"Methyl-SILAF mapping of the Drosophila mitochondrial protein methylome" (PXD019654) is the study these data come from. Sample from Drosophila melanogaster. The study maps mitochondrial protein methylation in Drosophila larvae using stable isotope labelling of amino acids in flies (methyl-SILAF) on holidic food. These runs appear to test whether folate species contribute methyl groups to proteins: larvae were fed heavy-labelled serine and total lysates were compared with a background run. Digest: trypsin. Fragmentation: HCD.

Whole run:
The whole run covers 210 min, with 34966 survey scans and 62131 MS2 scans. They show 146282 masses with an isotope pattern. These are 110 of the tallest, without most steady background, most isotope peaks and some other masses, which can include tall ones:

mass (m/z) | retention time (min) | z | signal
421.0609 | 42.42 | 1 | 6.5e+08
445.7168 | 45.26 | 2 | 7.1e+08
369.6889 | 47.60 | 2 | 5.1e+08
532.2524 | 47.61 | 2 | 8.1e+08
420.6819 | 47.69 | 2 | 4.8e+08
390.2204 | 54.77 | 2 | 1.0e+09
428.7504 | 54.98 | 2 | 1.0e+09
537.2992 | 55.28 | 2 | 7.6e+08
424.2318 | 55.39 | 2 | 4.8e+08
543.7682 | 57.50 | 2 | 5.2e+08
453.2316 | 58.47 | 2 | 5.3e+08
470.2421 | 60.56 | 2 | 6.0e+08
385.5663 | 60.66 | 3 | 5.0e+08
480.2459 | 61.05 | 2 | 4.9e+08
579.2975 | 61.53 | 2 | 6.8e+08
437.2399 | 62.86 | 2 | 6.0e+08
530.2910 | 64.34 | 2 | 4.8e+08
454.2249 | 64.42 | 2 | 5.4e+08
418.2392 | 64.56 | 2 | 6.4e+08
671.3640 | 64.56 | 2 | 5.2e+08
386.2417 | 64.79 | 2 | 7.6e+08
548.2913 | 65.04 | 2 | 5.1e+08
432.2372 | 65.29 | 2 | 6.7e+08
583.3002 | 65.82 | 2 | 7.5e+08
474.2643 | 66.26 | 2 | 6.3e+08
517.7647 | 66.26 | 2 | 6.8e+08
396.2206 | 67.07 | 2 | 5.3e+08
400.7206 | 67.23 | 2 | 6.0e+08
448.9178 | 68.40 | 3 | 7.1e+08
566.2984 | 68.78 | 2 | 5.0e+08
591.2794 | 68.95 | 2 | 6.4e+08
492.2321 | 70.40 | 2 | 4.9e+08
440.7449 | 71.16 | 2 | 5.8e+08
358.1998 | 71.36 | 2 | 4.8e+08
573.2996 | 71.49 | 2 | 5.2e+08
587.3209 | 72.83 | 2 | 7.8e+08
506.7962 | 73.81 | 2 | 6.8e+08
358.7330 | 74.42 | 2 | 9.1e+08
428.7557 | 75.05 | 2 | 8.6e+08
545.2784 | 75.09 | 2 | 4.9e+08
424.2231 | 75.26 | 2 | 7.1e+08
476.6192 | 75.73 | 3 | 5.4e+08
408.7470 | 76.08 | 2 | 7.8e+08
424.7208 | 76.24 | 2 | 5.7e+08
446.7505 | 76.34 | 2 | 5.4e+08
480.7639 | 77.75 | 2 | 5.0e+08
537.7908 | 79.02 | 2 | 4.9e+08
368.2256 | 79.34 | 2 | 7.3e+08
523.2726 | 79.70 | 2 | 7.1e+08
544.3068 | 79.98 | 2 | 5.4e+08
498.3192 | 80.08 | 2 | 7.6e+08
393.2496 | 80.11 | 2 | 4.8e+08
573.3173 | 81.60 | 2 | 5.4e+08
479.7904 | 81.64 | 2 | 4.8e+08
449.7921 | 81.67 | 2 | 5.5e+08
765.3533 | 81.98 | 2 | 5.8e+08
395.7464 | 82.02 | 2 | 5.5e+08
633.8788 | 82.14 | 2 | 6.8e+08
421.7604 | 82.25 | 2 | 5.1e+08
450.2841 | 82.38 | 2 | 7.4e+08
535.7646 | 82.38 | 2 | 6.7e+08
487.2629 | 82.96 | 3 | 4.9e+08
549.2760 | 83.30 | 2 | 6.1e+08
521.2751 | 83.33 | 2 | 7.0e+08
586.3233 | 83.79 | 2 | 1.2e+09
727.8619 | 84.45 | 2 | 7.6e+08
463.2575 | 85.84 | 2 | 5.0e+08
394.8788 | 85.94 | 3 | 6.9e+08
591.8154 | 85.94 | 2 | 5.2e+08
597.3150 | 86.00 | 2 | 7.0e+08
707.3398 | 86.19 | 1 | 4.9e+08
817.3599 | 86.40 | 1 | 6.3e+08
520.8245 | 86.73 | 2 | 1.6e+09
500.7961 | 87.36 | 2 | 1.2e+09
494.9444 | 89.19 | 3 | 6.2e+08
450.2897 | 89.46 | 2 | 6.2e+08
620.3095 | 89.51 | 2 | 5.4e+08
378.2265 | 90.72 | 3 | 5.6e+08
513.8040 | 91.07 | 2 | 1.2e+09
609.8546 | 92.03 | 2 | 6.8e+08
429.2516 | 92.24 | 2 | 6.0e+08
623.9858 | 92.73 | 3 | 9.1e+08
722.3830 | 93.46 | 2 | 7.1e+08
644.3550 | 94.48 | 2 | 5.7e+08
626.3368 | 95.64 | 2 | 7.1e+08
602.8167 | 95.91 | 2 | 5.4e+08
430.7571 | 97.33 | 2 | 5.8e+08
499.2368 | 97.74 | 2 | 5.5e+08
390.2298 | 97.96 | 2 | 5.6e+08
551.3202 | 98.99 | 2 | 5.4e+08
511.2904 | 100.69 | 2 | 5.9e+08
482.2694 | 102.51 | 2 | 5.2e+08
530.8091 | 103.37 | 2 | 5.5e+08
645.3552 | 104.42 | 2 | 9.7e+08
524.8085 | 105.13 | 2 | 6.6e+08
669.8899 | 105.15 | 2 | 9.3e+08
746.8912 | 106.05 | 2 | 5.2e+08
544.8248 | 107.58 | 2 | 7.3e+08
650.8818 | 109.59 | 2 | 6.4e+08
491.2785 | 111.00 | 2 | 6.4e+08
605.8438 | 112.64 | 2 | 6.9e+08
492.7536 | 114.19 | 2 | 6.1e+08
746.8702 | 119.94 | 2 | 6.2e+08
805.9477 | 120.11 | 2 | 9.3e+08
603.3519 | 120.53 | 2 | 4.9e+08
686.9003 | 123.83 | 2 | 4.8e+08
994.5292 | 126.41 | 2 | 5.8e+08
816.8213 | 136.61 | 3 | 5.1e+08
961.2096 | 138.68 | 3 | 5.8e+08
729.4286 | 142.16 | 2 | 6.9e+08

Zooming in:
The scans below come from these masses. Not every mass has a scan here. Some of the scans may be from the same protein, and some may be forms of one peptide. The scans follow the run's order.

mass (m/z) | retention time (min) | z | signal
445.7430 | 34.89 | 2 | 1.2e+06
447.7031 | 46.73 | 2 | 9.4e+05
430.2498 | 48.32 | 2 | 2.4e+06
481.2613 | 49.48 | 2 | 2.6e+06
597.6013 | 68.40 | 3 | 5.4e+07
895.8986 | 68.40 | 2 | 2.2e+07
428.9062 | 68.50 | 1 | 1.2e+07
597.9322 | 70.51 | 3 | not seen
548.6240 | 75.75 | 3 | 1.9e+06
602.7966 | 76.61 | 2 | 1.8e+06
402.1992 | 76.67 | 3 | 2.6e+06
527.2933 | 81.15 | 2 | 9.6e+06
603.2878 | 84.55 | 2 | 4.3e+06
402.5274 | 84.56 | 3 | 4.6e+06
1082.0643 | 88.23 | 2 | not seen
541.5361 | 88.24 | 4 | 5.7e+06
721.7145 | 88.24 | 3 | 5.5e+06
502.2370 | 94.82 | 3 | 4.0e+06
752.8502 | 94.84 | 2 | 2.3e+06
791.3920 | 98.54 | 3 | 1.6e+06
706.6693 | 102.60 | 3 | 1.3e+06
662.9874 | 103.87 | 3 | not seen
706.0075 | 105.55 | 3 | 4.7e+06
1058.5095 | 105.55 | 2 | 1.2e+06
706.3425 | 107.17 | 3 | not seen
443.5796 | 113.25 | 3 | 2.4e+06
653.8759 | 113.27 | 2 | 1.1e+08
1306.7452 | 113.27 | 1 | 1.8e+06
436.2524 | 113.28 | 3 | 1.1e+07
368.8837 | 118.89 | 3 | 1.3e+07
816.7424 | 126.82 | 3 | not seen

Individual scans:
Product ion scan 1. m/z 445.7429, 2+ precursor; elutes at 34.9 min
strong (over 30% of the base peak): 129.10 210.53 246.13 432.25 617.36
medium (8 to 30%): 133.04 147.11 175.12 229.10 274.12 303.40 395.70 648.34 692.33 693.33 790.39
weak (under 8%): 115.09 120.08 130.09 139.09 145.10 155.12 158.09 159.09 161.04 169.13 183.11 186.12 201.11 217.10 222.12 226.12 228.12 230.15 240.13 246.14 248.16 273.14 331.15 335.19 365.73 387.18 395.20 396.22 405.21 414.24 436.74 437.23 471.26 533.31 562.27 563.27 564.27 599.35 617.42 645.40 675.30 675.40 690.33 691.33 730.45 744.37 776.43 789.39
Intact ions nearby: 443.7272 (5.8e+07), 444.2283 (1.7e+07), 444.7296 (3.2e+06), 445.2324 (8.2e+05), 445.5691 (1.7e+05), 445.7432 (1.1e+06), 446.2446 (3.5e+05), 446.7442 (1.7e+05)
Marked peaks: 129.10 y(1)-H2O, 130.09 y(1)-NH3, 133.04 a(1), 147.11 y(1), 186.12 internal-GK, 230.15 y(2)-H2O, 246.13 a(2), 248.16 y(2), 274.12 b(2), 331.15 b(3), 335.19 y(3), 365.73 y(7)++, 414.24 y(4)-H2O, 432.25 y(4), 436.74 prec-H2O++, 437.23 prec-NH3++, 599.35 y(6)-H2O, 617.36 y(6), 730.45 y(7), 744.37 b(7)
Leading candidate: C(+57.02)IGKPSTK
Probability: 99%
Protein: Mitochondrial import inner membrane translocase subunit Tim8 (Tim8, Q9Y1A3)

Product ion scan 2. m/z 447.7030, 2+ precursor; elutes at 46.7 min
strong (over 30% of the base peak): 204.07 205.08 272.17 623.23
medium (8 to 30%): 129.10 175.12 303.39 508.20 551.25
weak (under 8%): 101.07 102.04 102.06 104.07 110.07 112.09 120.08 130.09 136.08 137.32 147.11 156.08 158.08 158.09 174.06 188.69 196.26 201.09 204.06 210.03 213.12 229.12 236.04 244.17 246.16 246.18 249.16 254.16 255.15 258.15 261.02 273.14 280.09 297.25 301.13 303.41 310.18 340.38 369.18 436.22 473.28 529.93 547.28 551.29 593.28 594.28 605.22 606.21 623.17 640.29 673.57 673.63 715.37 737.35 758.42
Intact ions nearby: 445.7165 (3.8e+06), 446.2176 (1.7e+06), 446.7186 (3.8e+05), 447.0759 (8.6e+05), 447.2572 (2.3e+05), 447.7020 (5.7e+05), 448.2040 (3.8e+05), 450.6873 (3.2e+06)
Marked peaks: none
Leading candidate: unknown

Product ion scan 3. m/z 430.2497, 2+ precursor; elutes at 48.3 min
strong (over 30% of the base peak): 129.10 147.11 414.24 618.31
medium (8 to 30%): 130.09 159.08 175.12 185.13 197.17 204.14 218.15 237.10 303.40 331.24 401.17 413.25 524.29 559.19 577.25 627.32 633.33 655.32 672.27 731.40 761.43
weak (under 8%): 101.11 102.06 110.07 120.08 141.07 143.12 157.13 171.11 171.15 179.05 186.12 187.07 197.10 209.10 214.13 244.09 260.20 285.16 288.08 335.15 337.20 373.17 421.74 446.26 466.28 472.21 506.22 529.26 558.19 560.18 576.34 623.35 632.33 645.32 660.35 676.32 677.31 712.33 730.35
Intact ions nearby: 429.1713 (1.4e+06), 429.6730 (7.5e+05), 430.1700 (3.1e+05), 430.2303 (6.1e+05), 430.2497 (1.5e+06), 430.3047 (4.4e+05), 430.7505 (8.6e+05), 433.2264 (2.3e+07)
Marked peaks: 101.11 a(1), 129.10 y(1)-H2O, 130.09 y(1)-NH3, 147.11 y(1), 218.15 y(2), 288.08 internal-GDD, 331.24 y(3), 401.17 internal-IGDD, 414.24 b(4), 421.74 prec-NH3++, 446.26 y(4), 529.26 b(5), 618.31 y(6), 731.40 y(7)
Leading candidate: KIGDDIAK
Probability: 99%
Protein: Large ribosomal subunit protein uL11 (RpL12, Q4V5X9)

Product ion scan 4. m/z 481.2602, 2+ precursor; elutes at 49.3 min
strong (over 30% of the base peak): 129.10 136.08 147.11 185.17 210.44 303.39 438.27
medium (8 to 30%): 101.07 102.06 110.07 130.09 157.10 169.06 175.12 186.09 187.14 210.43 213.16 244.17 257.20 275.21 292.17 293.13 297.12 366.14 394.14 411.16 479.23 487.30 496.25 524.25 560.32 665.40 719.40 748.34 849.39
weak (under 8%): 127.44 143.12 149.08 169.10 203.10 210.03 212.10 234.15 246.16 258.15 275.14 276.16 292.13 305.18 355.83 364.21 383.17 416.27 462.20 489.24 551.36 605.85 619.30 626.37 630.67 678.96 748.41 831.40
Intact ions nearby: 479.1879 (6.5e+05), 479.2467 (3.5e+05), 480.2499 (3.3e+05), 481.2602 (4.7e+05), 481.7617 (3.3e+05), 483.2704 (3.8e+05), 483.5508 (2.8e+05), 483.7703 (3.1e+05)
Marked peaks: 101.07 Q immonium, 129.10 y(1)-H2O, 130.09 y(1)-NH3, 136.08 Y immonium, 147.11 y(1), 169.06 b(2), 257.20 y(2)-H2O, 275.21 y(2), 297.12 b(3), 383.17 a(4), 394.14 b(4)-NH3, 411.16 b(4), 438.27 y(3), 496.25 a(5), 524.25 b(5), 551.36 y(4), 665.40 y(5)
Leading candidate: (-17.03)-QGQNIYKK
Probability: 99%
Protein: Large ribosomal subunit protein bL27m (mRpL27-RA, B5RJ05)

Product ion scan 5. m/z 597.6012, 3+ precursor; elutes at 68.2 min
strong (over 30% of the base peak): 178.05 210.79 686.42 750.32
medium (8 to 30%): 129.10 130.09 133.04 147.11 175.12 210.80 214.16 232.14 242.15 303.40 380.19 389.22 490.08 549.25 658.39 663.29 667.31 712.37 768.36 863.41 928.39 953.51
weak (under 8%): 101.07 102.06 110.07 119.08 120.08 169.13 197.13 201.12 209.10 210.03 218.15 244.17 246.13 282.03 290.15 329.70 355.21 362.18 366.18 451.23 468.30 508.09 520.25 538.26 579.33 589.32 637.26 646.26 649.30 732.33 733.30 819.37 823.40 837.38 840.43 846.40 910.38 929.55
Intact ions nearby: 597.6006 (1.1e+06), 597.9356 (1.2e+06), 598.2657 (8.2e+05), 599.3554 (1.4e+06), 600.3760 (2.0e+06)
Marked peaks: 102.06 E immonium, 110.07 H immonium, 133.04 C(cam) immonium, 175.12 y(1), 201.12 a(2), 290.15 y(2), 366.18 b(3), 389.22 y(3), 520.25 b(5)-H2O, 538.26 b(5), 549.25 y(4), 646.26 y(5)-NH3, 649.30 b(6)-H2O, 663.29 y(5), 667.31 b(6), 733.30 y(6)-NH3, 750.32 y(6), 768.36 b(7), 863.41 y(7), 910.38 b(8)-H2O, 928.39 b(8)
Leading candidate: LDHATETC(+57.02)LSNC(+57.02)VDR
Probability: 99%
Protein: Mitochondrial import inner membrane translocase subunit Tim8 (Tim8, Q9Y1A3)

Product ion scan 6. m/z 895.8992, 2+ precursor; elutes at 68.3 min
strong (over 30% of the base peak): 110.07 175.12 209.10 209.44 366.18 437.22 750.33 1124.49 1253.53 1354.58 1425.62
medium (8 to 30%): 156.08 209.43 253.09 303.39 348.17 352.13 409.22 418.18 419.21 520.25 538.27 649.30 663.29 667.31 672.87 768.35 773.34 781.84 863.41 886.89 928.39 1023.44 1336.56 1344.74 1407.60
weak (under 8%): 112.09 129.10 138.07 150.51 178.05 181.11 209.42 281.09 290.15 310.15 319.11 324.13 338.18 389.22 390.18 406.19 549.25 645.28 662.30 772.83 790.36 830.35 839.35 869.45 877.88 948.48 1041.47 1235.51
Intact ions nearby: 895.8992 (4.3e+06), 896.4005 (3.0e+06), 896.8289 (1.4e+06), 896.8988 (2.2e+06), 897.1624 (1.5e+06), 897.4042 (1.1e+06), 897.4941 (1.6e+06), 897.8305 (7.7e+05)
The same neutral mass as scan 5, at another charge and at about the same time. The peaks in common include that scan's b(8), y(1), y(2), y(3), y(4), y(5), y(6) and y(7).
Marked peaks: 110.07 H immonium, 112.09 R-NH3 immonium, 175.12 y(1), 181.11 internal-HA-CO, 209.10 internal-HA, 253.09 internal-DH, 290.15 y(2), 310.15 internal-HAT, 324.13 internal-DHA, 338.18 a(3), 348.17 b(3)-H2O, 366.18 b(3), 389.22 y(3), 409.22 a(4), 419.21 b(4)-H2O, 437.22 b(4), 520.25 b(5)-H2O, 538.27 b(5), 549.25 y(4), 645.28 y(5)-H2O, 649.30 b(6)-H2O, 663.29 y(5), 667.31 b(6), 750.33 y(6), 768.35 b(7), 772.83 y(13)-H2O++, 773.34 y(13)-H2O++ M+1, 781.84 y(13)++, 830.35 y(14)-H2O++, 839.35 y(14)++, 863.41 y(7), 886.89 prec-H2O++, 928.39 b(8), 1023.44 y(8), 1041.47 b(9), 1124.49 y(9), 1235.51 y(10)-H2O, 1253.53 y(10), 1336.56 y(11)-H2O, 1354.58 y(11), 1407.60 y(12)-H2O, 1425.62 y(12)
Leading candidate: LDHATETC(+57.02)LSNC(+57.02)VDR
Probability: 99%
Protein: Mitochondrial import inner membrane translocase subunit Tim8 (Tim8, Q9Y1A3)

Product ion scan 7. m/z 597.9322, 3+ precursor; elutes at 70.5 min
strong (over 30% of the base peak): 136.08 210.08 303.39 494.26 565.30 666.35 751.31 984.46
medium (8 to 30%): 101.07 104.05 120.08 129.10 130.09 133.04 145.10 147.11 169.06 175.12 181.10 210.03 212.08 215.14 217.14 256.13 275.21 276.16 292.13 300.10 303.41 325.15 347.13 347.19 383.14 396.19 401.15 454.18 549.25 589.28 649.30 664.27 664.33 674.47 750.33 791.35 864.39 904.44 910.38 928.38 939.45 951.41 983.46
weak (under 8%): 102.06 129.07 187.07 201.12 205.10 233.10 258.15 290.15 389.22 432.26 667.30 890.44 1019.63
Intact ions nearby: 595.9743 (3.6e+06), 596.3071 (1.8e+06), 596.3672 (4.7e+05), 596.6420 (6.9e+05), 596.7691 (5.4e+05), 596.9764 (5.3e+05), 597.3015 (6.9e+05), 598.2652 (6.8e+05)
Compared with scan 6, the neutral mass is about 0.99 Da heavier. Shared peaks include scan 6's b(6), b(8), y(1), y(2), y(3) and y(4). Shifted by that mass: that scan's y(5) to 664.27, y(6) to 751.31, y(7) to 864.39.
Marked peaks: 102.06 E immonium, 133.04 C(cam) immonium, 175.12 y(1), 201.12 a(2), 290.15 y(2), 325.15 b(6)-H2O++, 389.22 y(3), 549.25 y(4), 649.30 b(6)-H2O, 664.27 y(5), 667.30 b(6), 751.31 y(6), 864.39 y(7), 910.38 b(8)-H2O, 928.38 b(8)
Leading candidate: LDHATETC(+57.02)LSN(+0.98)C(+57.02)VDR
Probability: 99%
Protein: Mitochondrial import inner membrane translocase subunit Tim8 (Tim8, Q9Y1A3)

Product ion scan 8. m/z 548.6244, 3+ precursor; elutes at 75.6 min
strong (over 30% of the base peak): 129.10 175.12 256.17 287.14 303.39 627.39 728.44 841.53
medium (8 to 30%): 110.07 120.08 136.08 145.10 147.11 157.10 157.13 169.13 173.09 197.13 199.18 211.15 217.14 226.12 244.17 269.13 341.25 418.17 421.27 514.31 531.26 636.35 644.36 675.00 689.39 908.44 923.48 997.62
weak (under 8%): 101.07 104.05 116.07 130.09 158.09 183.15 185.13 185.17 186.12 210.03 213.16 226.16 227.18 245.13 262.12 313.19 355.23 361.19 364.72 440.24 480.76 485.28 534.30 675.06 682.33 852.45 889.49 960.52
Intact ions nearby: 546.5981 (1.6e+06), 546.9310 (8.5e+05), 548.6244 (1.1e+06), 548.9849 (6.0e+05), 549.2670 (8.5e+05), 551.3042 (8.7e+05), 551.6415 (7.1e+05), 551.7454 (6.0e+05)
Marked peaks: 101.07 Q immonium, 110.07 H immonium, 120.08 F immonium, 158.09 y(1)-NH3, 175.12 y(1), 440.24 y(3), 636.35 b(5), 682.33 y(5), 908.44 y(7)
Leading candidate: KFFNVVPENQHQR as its M+1 isotope
Probability: 65%
Protein: Large ribosomal subunit protein bL27m (mRpL27-RA, B5RJ05), if the peptide is right

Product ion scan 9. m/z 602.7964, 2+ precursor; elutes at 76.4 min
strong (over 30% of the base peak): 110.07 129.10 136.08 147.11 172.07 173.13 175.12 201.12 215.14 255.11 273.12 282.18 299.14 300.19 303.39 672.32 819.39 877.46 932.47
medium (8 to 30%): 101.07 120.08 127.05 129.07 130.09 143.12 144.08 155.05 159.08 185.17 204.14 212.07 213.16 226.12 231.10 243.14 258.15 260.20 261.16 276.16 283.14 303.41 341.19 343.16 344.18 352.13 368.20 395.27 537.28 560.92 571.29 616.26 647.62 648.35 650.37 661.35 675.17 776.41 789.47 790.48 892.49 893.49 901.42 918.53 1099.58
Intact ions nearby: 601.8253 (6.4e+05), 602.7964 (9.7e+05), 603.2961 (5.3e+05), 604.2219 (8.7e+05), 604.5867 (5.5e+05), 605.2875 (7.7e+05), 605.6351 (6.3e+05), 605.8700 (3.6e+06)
Marked peaks: 110.07 H immonium, 120.08 F immonium, 129.10 y(1)-H2O, 130.09 y(1)-NH3, 144.08 a(2), 147.11 y(1), 155.05 b(2)-NH3, 172.07 b(2), 204.14 y(2), 255.11 b(3)-H2O, 273.12 b(3), 341.19 y(3), 368.20 b(4)-H2O, 672.32 y(6), 819.39 y(7), 932.47 y(8)
Leading candidate: NGTLFAMEHGK
Probability: 99%
Protein: Large ribosomal subunit protein bL27m (mRpL27-RA, B5RJ05)

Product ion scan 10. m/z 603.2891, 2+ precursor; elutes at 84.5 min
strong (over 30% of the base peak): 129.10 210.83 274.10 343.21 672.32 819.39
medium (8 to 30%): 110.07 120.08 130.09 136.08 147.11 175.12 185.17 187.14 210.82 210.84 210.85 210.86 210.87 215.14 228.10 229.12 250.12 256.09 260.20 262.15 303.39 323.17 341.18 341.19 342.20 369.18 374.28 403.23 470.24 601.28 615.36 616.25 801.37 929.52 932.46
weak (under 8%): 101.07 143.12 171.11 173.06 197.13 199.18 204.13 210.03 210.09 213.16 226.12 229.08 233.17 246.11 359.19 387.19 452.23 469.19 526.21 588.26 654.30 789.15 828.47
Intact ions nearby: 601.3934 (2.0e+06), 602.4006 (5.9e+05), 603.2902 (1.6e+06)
Compared with scan 9, the neutral mass is about 0.99 Da heavier. Shared peaks include that scan's y(1), y(2), y(3), y(6), y(7) and y(8). Shifted by that mass: scan 9's b(2) to 173.06, b(3) to 274.10.
Marked peaks: 110.07 H immonium, 120.08 F immonium, 129.10 y(1)-H2O, 130.09 y(1)-NH3, 147.11 y(1), 173.06 b(2), 187.14 internal-TL-CO, 197.13 internal-TL-H2O, 204.13 y(2), 215.14 internal-TL, 246.11 a(3), 256.09 b(3)-H2O, 274.10 b(3), 341.19 y(3), 359.19 a(4), 369.18 b(4)-H2O, 387.19 b(4), 452.23 y(4)-H2O, 469.19 internal-AMEH, 470.24 y(4), 601.28 y(5), 654.30 y(6)-H2O, 672.32 y(6), 801.37 y(7)-H2O, 819.39 y(7), 932.46 y(8)
Leading candidate: N(+0.98)GTLFAMEHGK
Probability: 98%
Protein: Large ribosomal subunit protein bL27m (mRpL27-RA, B5RJ05)

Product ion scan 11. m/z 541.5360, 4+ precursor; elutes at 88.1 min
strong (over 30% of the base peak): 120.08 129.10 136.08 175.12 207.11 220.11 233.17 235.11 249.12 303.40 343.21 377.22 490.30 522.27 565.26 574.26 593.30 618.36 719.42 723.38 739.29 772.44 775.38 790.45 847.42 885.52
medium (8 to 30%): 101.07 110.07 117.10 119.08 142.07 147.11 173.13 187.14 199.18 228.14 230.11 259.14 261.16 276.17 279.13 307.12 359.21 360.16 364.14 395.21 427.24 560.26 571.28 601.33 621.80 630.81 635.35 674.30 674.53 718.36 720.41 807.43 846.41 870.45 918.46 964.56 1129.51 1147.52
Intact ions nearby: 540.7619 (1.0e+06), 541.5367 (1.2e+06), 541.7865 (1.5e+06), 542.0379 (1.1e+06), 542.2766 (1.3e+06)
Marked peaks: 101.07 Q immonium, 110.07 H immonium, 175.12 y(1), 228.14 b(2), 259.14 y(2)-NH3, 276.17 y(2), 359.21 y(3)-H2O, 377.22 y(3), 490.30 y(4), 565.26 b(11)-H2O++, 574.26 b(11)++, 601.33 y(5)-NH3, 618.36 y(5), 621.80 b(12)-H2O++, 630.81 b(12)++, 674.30 b(6), 772.44 y(7)-H2O, 790.45 y(7), 885.52 y(8)-H2O, 1129.51 b(11)-H2O, 1147.52 b(11)
Leading candidate: VQDGHHVSEGTILATQLTTR
Probability: 99%
Protein: Large ribosomal subunit protein bL27m (mRpL27-RA, B5RJ05)

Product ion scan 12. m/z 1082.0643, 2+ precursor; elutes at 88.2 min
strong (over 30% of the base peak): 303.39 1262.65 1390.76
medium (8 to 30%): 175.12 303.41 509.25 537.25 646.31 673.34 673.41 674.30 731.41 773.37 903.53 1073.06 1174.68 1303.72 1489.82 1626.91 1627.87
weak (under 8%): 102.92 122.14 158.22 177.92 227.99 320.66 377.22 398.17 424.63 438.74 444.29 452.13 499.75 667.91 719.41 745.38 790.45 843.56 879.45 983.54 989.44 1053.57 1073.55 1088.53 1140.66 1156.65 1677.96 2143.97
The same neutral mass as scan 11, at another charge and at about the same time. The peaks in common include that scan's b(6), y(1), y(3) and y(7).
Marked peaks: 175.12 y(1), 377.22 y(3), 509.25 a(5), 537.25 b(5), 646.31 a(6), 674.30 b(6), 719.41 y(6), 745.38 a(7), 773.37 b(7), 790.45 y(7), 903.53 y(8), 989.44 b(9), 1073.06 prec-H2O++, 1073.55 prec-NH3++, 1174.68 y(11), 1303.72 y(12), 1390.76 y(13), 1489.82 y(14)
Leading candidate: VQDGHHVSEGTILATQLTTR
Probability: 99%
Protein: Large ribosomal subunit protein bL27m (mRpL27-RA, B5RJ05)

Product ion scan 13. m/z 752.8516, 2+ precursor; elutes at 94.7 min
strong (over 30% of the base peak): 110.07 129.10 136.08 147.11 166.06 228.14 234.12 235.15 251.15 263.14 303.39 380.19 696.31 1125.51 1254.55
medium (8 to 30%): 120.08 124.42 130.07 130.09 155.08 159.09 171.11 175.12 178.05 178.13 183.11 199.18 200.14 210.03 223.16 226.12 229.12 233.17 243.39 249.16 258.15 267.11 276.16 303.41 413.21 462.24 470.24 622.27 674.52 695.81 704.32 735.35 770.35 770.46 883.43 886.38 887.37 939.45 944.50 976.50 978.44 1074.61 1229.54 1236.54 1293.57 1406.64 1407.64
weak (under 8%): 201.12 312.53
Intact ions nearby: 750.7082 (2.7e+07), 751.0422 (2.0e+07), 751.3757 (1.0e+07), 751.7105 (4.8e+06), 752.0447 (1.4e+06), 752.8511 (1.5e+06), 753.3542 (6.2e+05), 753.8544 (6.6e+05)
Marked peaks: 110.07 H immonium, 120.08 F immonium, 129.10 y(1)-H2O, 130.09 y(1)-NH3, 147.11 y(1), 159.09 W immonium, 223.16 a(2), 251.15 b(2), 258.15 y(2)-H2O, 276.16 y(2), 380.19 b(3), 462.24 y(3), 622.27 y(4), 696.31 y(10)++, 735.35 y(5), 770.35 b(6), 883.43 b(7), 978.44 y(7), 1125.51 y(8), 1229.54 b(9), 1236.54 y(9)-H2O, 1254.55 y(9)
Leading candidate: IHEFNEIC(+57.02)WEK
Probability: 99%
Protein: Mitochondrial import inner membrane translocase subunit Tim8 (Tim8, Q9Y1A3)

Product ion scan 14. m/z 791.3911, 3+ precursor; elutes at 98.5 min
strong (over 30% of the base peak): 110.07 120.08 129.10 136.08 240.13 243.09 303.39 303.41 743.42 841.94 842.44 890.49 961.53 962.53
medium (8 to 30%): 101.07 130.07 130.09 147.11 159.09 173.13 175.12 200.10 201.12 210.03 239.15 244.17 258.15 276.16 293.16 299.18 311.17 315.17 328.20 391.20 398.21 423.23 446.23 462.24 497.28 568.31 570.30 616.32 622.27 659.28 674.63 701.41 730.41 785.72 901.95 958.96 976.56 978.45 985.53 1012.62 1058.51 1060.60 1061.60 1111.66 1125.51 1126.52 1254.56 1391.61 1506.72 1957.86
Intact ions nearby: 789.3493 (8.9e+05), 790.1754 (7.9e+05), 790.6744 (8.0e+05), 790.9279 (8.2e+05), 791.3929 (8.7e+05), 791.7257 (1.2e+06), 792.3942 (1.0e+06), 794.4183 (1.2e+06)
Relative to scan 13, the neutral mass is about 867.46 Da heavier. Recurring here: that scan's y(1), y(2), y(3), y(4), y(7), y(8) and y(9).
Marked peaks: 101.07 a(1), 110.07 H immonium, 120.08 F immonium, 129.10 y(1)-H2O, 130.07 y(2)-NH3++, 130.09 y(1)-NH3, 147.11 y(1), 159.09 W immonium, 239.15 b(2)-H2O, 240.13 b(2)-NH3, 258.15 y(2)-H2O, 276.16 y(2), 311.17 b(3)-NH3, 328.20 b(3), 462.24 y(3), 622.27 y(4), 785.72 prec-NH3+++, 958.96 y(15)++, 978.45 y(7), 1058.51 y(17)++, 1125.51 y(8), 1254.56 y(9), 1391.61 y(10)
Leading candidate: QKAQVNAQIHEFNEIC(+57.02)WEK
Probability: 99%
Protein: Mitochondrial import inner membrane translocase subunit Tim8 (Tim8, Q9Y1A3)

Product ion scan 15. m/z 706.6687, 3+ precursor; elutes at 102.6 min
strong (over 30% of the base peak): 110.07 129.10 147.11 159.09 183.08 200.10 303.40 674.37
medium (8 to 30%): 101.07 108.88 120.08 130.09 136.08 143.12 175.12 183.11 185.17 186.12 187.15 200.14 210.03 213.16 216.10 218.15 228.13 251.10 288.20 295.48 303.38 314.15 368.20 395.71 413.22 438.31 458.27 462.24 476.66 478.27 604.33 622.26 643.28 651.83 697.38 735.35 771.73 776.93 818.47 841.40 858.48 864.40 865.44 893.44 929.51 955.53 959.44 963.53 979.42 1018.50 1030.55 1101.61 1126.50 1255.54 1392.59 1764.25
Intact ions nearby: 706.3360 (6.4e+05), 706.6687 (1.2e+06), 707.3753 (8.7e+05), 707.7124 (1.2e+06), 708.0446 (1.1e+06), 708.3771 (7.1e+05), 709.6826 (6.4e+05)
Marked peaks: 101.07 Q immonium, 110.07 H immonium, 120.08 F immonium, 129.10 y(1)-H2O, 130.09 y(1)-NH3, 147.11 y(1), 159.09 W immonium, 183.08 b(2)-NH3, 200.10 b(2), 314.15 internal-NAQ, 413.22 b(4), 462.24 y(3), 622.26 y(4), 735.35 y(5), 864.40 y(6), 959.44 y(15)++, 979.42 y(7), 1126.50 y(8), 1255.54 y(9), 1392.59 y(10)
Leading candidate: AQVNAQIHEFN(+0.98)EIC(+57.02)WEK as its M+1 isotope
Probability: 90%
Protein: Mitochondrial import inner membrane translocase subunit Tim8 (Tim8, Q9Y1A3)

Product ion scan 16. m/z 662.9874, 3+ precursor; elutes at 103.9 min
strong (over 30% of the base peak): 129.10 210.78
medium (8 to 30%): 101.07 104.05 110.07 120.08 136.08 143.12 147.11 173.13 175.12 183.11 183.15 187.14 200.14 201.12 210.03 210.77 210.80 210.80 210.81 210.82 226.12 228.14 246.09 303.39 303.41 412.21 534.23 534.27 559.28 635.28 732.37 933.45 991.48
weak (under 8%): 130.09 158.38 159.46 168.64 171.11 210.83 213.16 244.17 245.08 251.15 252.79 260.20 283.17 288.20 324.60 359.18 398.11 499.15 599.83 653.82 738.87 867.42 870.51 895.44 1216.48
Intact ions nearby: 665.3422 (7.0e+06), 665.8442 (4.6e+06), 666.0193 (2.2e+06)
Marked peaks: 101.07 Q immonium, 104.05 M immonium, 110.07 H immonium, 120.08 F immonium, 175.12 y(1), 246.09 b(2), 359.18 b(3), 534.27 y(4), 732.37 y(6), 933.45 y(9)
Leading candidate: MNILGHMQQGGSPTPFDR as its M+1 isotope
Probability: 90%
Protein: ATP-dependent 6-phosphofructokinase (Pfk, P52034)

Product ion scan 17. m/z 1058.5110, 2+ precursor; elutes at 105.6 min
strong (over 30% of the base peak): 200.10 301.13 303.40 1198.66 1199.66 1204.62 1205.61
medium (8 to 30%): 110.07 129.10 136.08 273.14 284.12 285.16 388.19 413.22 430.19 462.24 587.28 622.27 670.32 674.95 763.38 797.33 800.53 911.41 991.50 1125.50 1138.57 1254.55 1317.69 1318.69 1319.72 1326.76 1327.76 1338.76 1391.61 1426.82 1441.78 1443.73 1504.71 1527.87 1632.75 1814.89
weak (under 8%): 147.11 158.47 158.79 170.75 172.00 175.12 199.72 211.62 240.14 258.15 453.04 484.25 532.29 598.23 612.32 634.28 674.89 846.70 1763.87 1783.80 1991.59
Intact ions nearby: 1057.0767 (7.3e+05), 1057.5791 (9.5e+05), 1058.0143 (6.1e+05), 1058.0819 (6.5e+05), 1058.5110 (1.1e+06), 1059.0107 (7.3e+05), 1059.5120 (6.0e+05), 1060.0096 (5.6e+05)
Against scan 14, the neutral mass is about 256.14 Da lighter. The peaks in common include scan 14's y(1), y(3), y(4), y(8), y(9) and y(10).
Marked peaks: 110.07 H immonium, 129.10 y(1)-H2O, 147.11 y(1), 200.10 b(2), 258.15 y(2)-H2O, 285.16 internal-VNA, 413.22 b(4), 462.24 y(3), 484.25 b(5), 612.32 b(6), 622.27 y(4), 991.50 b(9), 1125.50 y(8), 1138.57 b(10), 1254.55 y(9), 1391.61 y(10), 1504.71 y(11), 1632.75 y(12)
Leading candidate: AQVNAQIHEFNEIC(+57.02)WEK
Probability: 90%
Protein: Mitochondrial import inner membrane translocase subunit Tim8 (Tim8, Q9Y1A3)

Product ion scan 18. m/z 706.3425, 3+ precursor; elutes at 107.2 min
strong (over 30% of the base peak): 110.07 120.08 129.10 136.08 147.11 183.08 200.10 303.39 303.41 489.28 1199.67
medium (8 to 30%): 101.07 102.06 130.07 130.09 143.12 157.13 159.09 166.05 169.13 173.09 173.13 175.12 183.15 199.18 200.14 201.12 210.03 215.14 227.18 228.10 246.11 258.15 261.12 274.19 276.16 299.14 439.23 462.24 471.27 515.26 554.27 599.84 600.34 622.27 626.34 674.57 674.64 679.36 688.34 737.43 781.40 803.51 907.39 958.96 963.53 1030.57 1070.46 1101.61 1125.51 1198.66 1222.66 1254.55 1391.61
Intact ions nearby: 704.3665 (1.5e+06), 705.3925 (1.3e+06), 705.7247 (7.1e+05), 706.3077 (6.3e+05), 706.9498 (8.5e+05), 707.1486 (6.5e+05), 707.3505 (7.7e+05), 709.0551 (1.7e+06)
Marked peaks: 101.07 Q immonium, 102.06 E immonium, 110.07 H immonium, 120.08 F immonium, 129.10 y(1)-H2O, 130.09 y(1)-NH3, 147.11 y(1), 159.09 W immonium, 183.08 b(2)-NH3, 200.10 b(2), 258.15 y(2)-H2O, 276.16 y(2), 462.24 y(3), 622.27 y(4), 958.96 y(15)++, 1125.51 y(8), 1254.55 y(9), 1391.61 y(10)
Leading candidate: AQVNAQIHEFNEIC(+57.02)WEK as its M+1 isotope
Probability: 99%
Protein: Mitochondrial import inner membrane translocase subunit Tim8 (Tim8, Q9Y1A3)

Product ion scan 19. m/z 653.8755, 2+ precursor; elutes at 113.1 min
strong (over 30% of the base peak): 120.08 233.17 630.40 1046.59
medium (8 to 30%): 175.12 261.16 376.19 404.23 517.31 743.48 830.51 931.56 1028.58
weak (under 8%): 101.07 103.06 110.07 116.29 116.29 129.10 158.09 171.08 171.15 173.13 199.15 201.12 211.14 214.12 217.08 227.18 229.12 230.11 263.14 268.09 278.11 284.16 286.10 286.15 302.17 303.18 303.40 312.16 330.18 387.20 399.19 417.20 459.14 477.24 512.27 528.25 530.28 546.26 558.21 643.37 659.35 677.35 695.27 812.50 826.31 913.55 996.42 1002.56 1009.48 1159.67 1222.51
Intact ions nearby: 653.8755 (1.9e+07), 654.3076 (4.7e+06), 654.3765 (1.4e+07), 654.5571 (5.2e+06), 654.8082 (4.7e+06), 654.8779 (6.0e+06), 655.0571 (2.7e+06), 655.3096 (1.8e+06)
Marked peaks: 101.07 Q immonium, 120.08 F immonium, 158.09 y(1)-NH3, 173.13 internal-SL-CO, 175.12 y(1), 201.12 internal-SL, 217.08 internal-DT, 227.18 internal-LL, 229.12 internal-ID, 230.11 internal-TQ, 233.17 a(2), 261.16 b(2), 284.16 internal-TSL-H2O, 286.15 y(2)-NH3, 302.17 internal-TSL, 303.18 y(2), 376.19 b(3), 387.20 y(3)-NH3, 404.23 y(3), 417.20 internal-IDTS, 477.24 b(4), 517.31 y(4), 546.26 b(5)-H2O, 630.40 y(5), 659.35 b(6)-H2O, 677.35 b(6), 743.48 y(6), 812.50 y(7)-H2O, 830.51 y(7), 913.55 y(8)-H2O, 931.56 y(8), 1028.58 y(9)-H2O, 1046.59 y(9), 1159.67 y(10)
Leading candidate: FIDTSLLITQR
Probability: 99%
Protein: Mitochondrial import inner membrane translocase subunit Tim8 (Tim8, Q9Y1A3)

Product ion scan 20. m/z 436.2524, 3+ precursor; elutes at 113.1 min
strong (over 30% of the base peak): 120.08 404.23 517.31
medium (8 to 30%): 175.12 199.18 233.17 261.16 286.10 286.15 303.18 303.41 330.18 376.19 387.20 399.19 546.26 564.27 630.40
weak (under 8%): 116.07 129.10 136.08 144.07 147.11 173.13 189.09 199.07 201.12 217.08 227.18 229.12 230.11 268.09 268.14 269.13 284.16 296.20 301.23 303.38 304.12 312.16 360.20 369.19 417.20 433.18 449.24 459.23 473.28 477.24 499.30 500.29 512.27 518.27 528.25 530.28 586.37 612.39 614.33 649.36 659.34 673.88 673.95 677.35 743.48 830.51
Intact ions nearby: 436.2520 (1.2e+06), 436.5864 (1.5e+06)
Same neutral mass as scan 19, in a different charge state and at about the same time. The peaks in common include that scan's b(6), y(1), y(2), y(3), y(4), y(5), y(6) and y(7).
Marked peaks: 120.08 F immonium, 173.13 internal-SL-CO, 175.12 y(1), 189.09 internal-TS, 199.07 internal-DT-H2O, 199.18 internal-LL-CO, 201.12 internal-SL, 217.08 internal-DT, 227.18 internal-LL, 229.12 internal-ID, 230.11 internal-TQ, 233.17 a(2), 261.16 b(2), 286.10 internal-DTS-H2O, 286.15 y(2)-NH3, 303.18 y(2), 304.12 internal-DTS, 376.19 b(3), 387.20 y(3)-NH3, 404.23 y(3), 417.20 internal-IDTS, 449.24 a(4), 459.23 b(4)-H2O, 477.24 b(4), 499.30 y(4)-H2O, 500.29 y(4)-NH3, 517.31 y(4), 546.26 b(5)-H2O, 564.27 b(5), 612.39 y(5)-H2O, 630.40 y(5), 649.36 a(6), 659.34 b(6)-H2O, 677.35 b(6), 743.48 y(6), 830.51 y(7)
Leading candidate: FIDTSLLITQR
Probability: 99%
Protein: Mitochondrial import inner membrane translocase subunit Tim8 (Tim8, Q9Y1A3)

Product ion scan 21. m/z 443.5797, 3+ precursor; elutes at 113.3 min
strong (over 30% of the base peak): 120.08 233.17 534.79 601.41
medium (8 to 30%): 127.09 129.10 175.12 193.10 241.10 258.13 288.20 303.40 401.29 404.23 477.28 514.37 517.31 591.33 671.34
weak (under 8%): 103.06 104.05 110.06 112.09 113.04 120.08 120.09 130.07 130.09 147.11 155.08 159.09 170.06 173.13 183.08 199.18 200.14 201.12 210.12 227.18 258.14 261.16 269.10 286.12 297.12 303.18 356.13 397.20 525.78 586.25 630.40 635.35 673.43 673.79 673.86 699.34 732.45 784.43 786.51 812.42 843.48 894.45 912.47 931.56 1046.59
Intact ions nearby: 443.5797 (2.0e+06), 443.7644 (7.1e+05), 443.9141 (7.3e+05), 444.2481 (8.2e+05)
Relative to scan 19, this peptide measures about 21.98 Da heavier. The peaks in common include scan 19's b(2), y(1), y(2), y(3), y(4), y(5) and y(8). Moved by the same mass: that scan's b(6) to 699.34.
Marked peaks: 112.09 R-NH3 immonium, 120.08 F immonium, 173.13 internal-SL-CO, 175.12 y(1), 199.18 internal-LL-CO, 201.12 internal-SL, 227.18 internal-LL, 233.17 a(2), 261.16 b(2), 303.18 y(2), 404.23 y(3), 517.31 y(4), 525.78 y(9)-H2O++, 534.79 y(9)++, 586.25 b(5), 591.33 y(10)++, 630.40 y(5), 671.34 a(6), 699.34 b(6), 784.43 a(7), 812.42 b(7), 931.56 y(8)
Leading candidate: FIDTSLLITQR + a sodium ion in place of a proton (+21.982 Da) (site open)
Probability: 90%
Protein: Mitochondrial import inner membrane translocase subunit Tim8 (Tim8, Q9Y1A3)

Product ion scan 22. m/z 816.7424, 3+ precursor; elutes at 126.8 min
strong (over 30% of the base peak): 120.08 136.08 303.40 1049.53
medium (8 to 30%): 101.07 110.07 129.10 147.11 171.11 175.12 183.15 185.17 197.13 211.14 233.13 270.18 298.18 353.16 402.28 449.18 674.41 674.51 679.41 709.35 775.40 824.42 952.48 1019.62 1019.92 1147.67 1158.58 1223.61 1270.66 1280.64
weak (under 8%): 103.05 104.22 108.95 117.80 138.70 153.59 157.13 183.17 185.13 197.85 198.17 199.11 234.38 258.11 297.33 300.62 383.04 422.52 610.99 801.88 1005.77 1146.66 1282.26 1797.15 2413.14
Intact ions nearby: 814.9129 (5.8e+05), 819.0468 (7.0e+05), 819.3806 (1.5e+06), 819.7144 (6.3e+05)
Marked peaks: none
Leading candidate: no confident match

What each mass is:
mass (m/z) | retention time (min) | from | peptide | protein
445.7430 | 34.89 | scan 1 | C(+57.02)IGKPSTK | Tim8
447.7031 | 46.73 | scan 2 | unlabelled | -
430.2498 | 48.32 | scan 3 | KIGDDIAK | RpL12
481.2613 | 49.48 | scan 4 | (-17.03)-QGQNIYKK | mRpL27-RA
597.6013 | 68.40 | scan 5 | LDHATETC(+57.02)LSNC(+57.02)VDR | Tim8
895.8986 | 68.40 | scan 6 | LDHATETC(+57.02)LSNC(+57.02)VDR | Tim8
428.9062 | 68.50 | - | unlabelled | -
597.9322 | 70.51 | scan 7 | LDHATETC(+57.02)LSN(+0.98)C(+57.02)VDR | Tim8
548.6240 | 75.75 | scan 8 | KFFNVVPENQHQR as its M+1 isotope (uncertain) | mRpL27-RA, if the peptide is right
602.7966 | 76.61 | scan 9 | NGTLFAMEHGK | mRpL27-RA
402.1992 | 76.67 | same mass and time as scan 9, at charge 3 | NGTLFAMEHGK | mRpL27-RA
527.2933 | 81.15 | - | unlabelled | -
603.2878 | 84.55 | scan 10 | N(+0.98)GTLFAMEHGK | mRpL27-RA
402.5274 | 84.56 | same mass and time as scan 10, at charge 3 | N(+0.98)GTLFAMEHGK | mRpL27-RA
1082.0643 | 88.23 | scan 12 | VQDGHHVSEGTILATQLTTR | mRpL27-RA
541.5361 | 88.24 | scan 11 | VQDGHHVSEGTILATQLTTR | mRpL27-RA
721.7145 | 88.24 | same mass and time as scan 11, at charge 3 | VQDGHHVSEGTILATQLTTR | mRpL27-RA
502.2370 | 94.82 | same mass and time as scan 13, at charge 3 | IHEFNEIC(+57.02)WEK | Tim8
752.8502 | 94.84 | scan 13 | IHEFNEIC(+57.02)WEK | Tim8
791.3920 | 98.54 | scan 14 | QKAQVNAQIHEFNEIC(+57.02)WEK | Tim8
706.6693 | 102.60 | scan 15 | AQVNAQIHEFN(+0.98)EIC(+57.02)WEK as its M+1 isotope | Tim8
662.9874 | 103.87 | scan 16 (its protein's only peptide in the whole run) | MNILGHMQQGGSPTPFDR as its M+1 isotope | Pfk (rests on one peptide)
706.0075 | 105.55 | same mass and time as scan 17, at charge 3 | AQVNAQIHEFNEIC(+57.02)WEK | Tim8
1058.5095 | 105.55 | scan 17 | AQVNAQIHEFNEIC(+57.02)WEK | Tim8
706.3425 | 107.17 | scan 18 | AQVNAQIHEFNEIC(+57.02)WEK as its M+1 isotope | Tim8
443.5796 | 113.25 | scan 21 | FIDTSLLITQR with a sodium ion in place of a proton (+21.982 Da); the site is not settled | Tim8
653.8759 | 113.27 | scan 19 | FIDTSLLITQR | Tim8
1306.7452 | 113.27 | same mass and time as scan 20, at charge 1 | FIDTSLLITQR | Tim8
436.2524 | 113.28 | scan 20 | FIDTSLLITQR | Tim8
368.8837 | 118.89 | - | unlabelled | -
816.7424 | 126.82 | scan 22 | unlabelled | -

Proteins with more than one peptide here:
- Scans 1, 5, 6, 7, 13, 14, 15, 17, 18, 19, 20 and 21: 6 peptides of Mitochondrial import inner membrane translocase subunit Tim8 (Tim8, Q9Y1A3). These scans cover residues 23-75 of its 88 residues.
- Scans 4, 9, 10, 11 and 12: 3 peptides of Large ribosomal subunit protein bL27m (mRpL27-RA, B5RJ05). These scans cover residues 65-84, 96-106 and 131-138 of its 157 residues. Scan 8 may belong here too.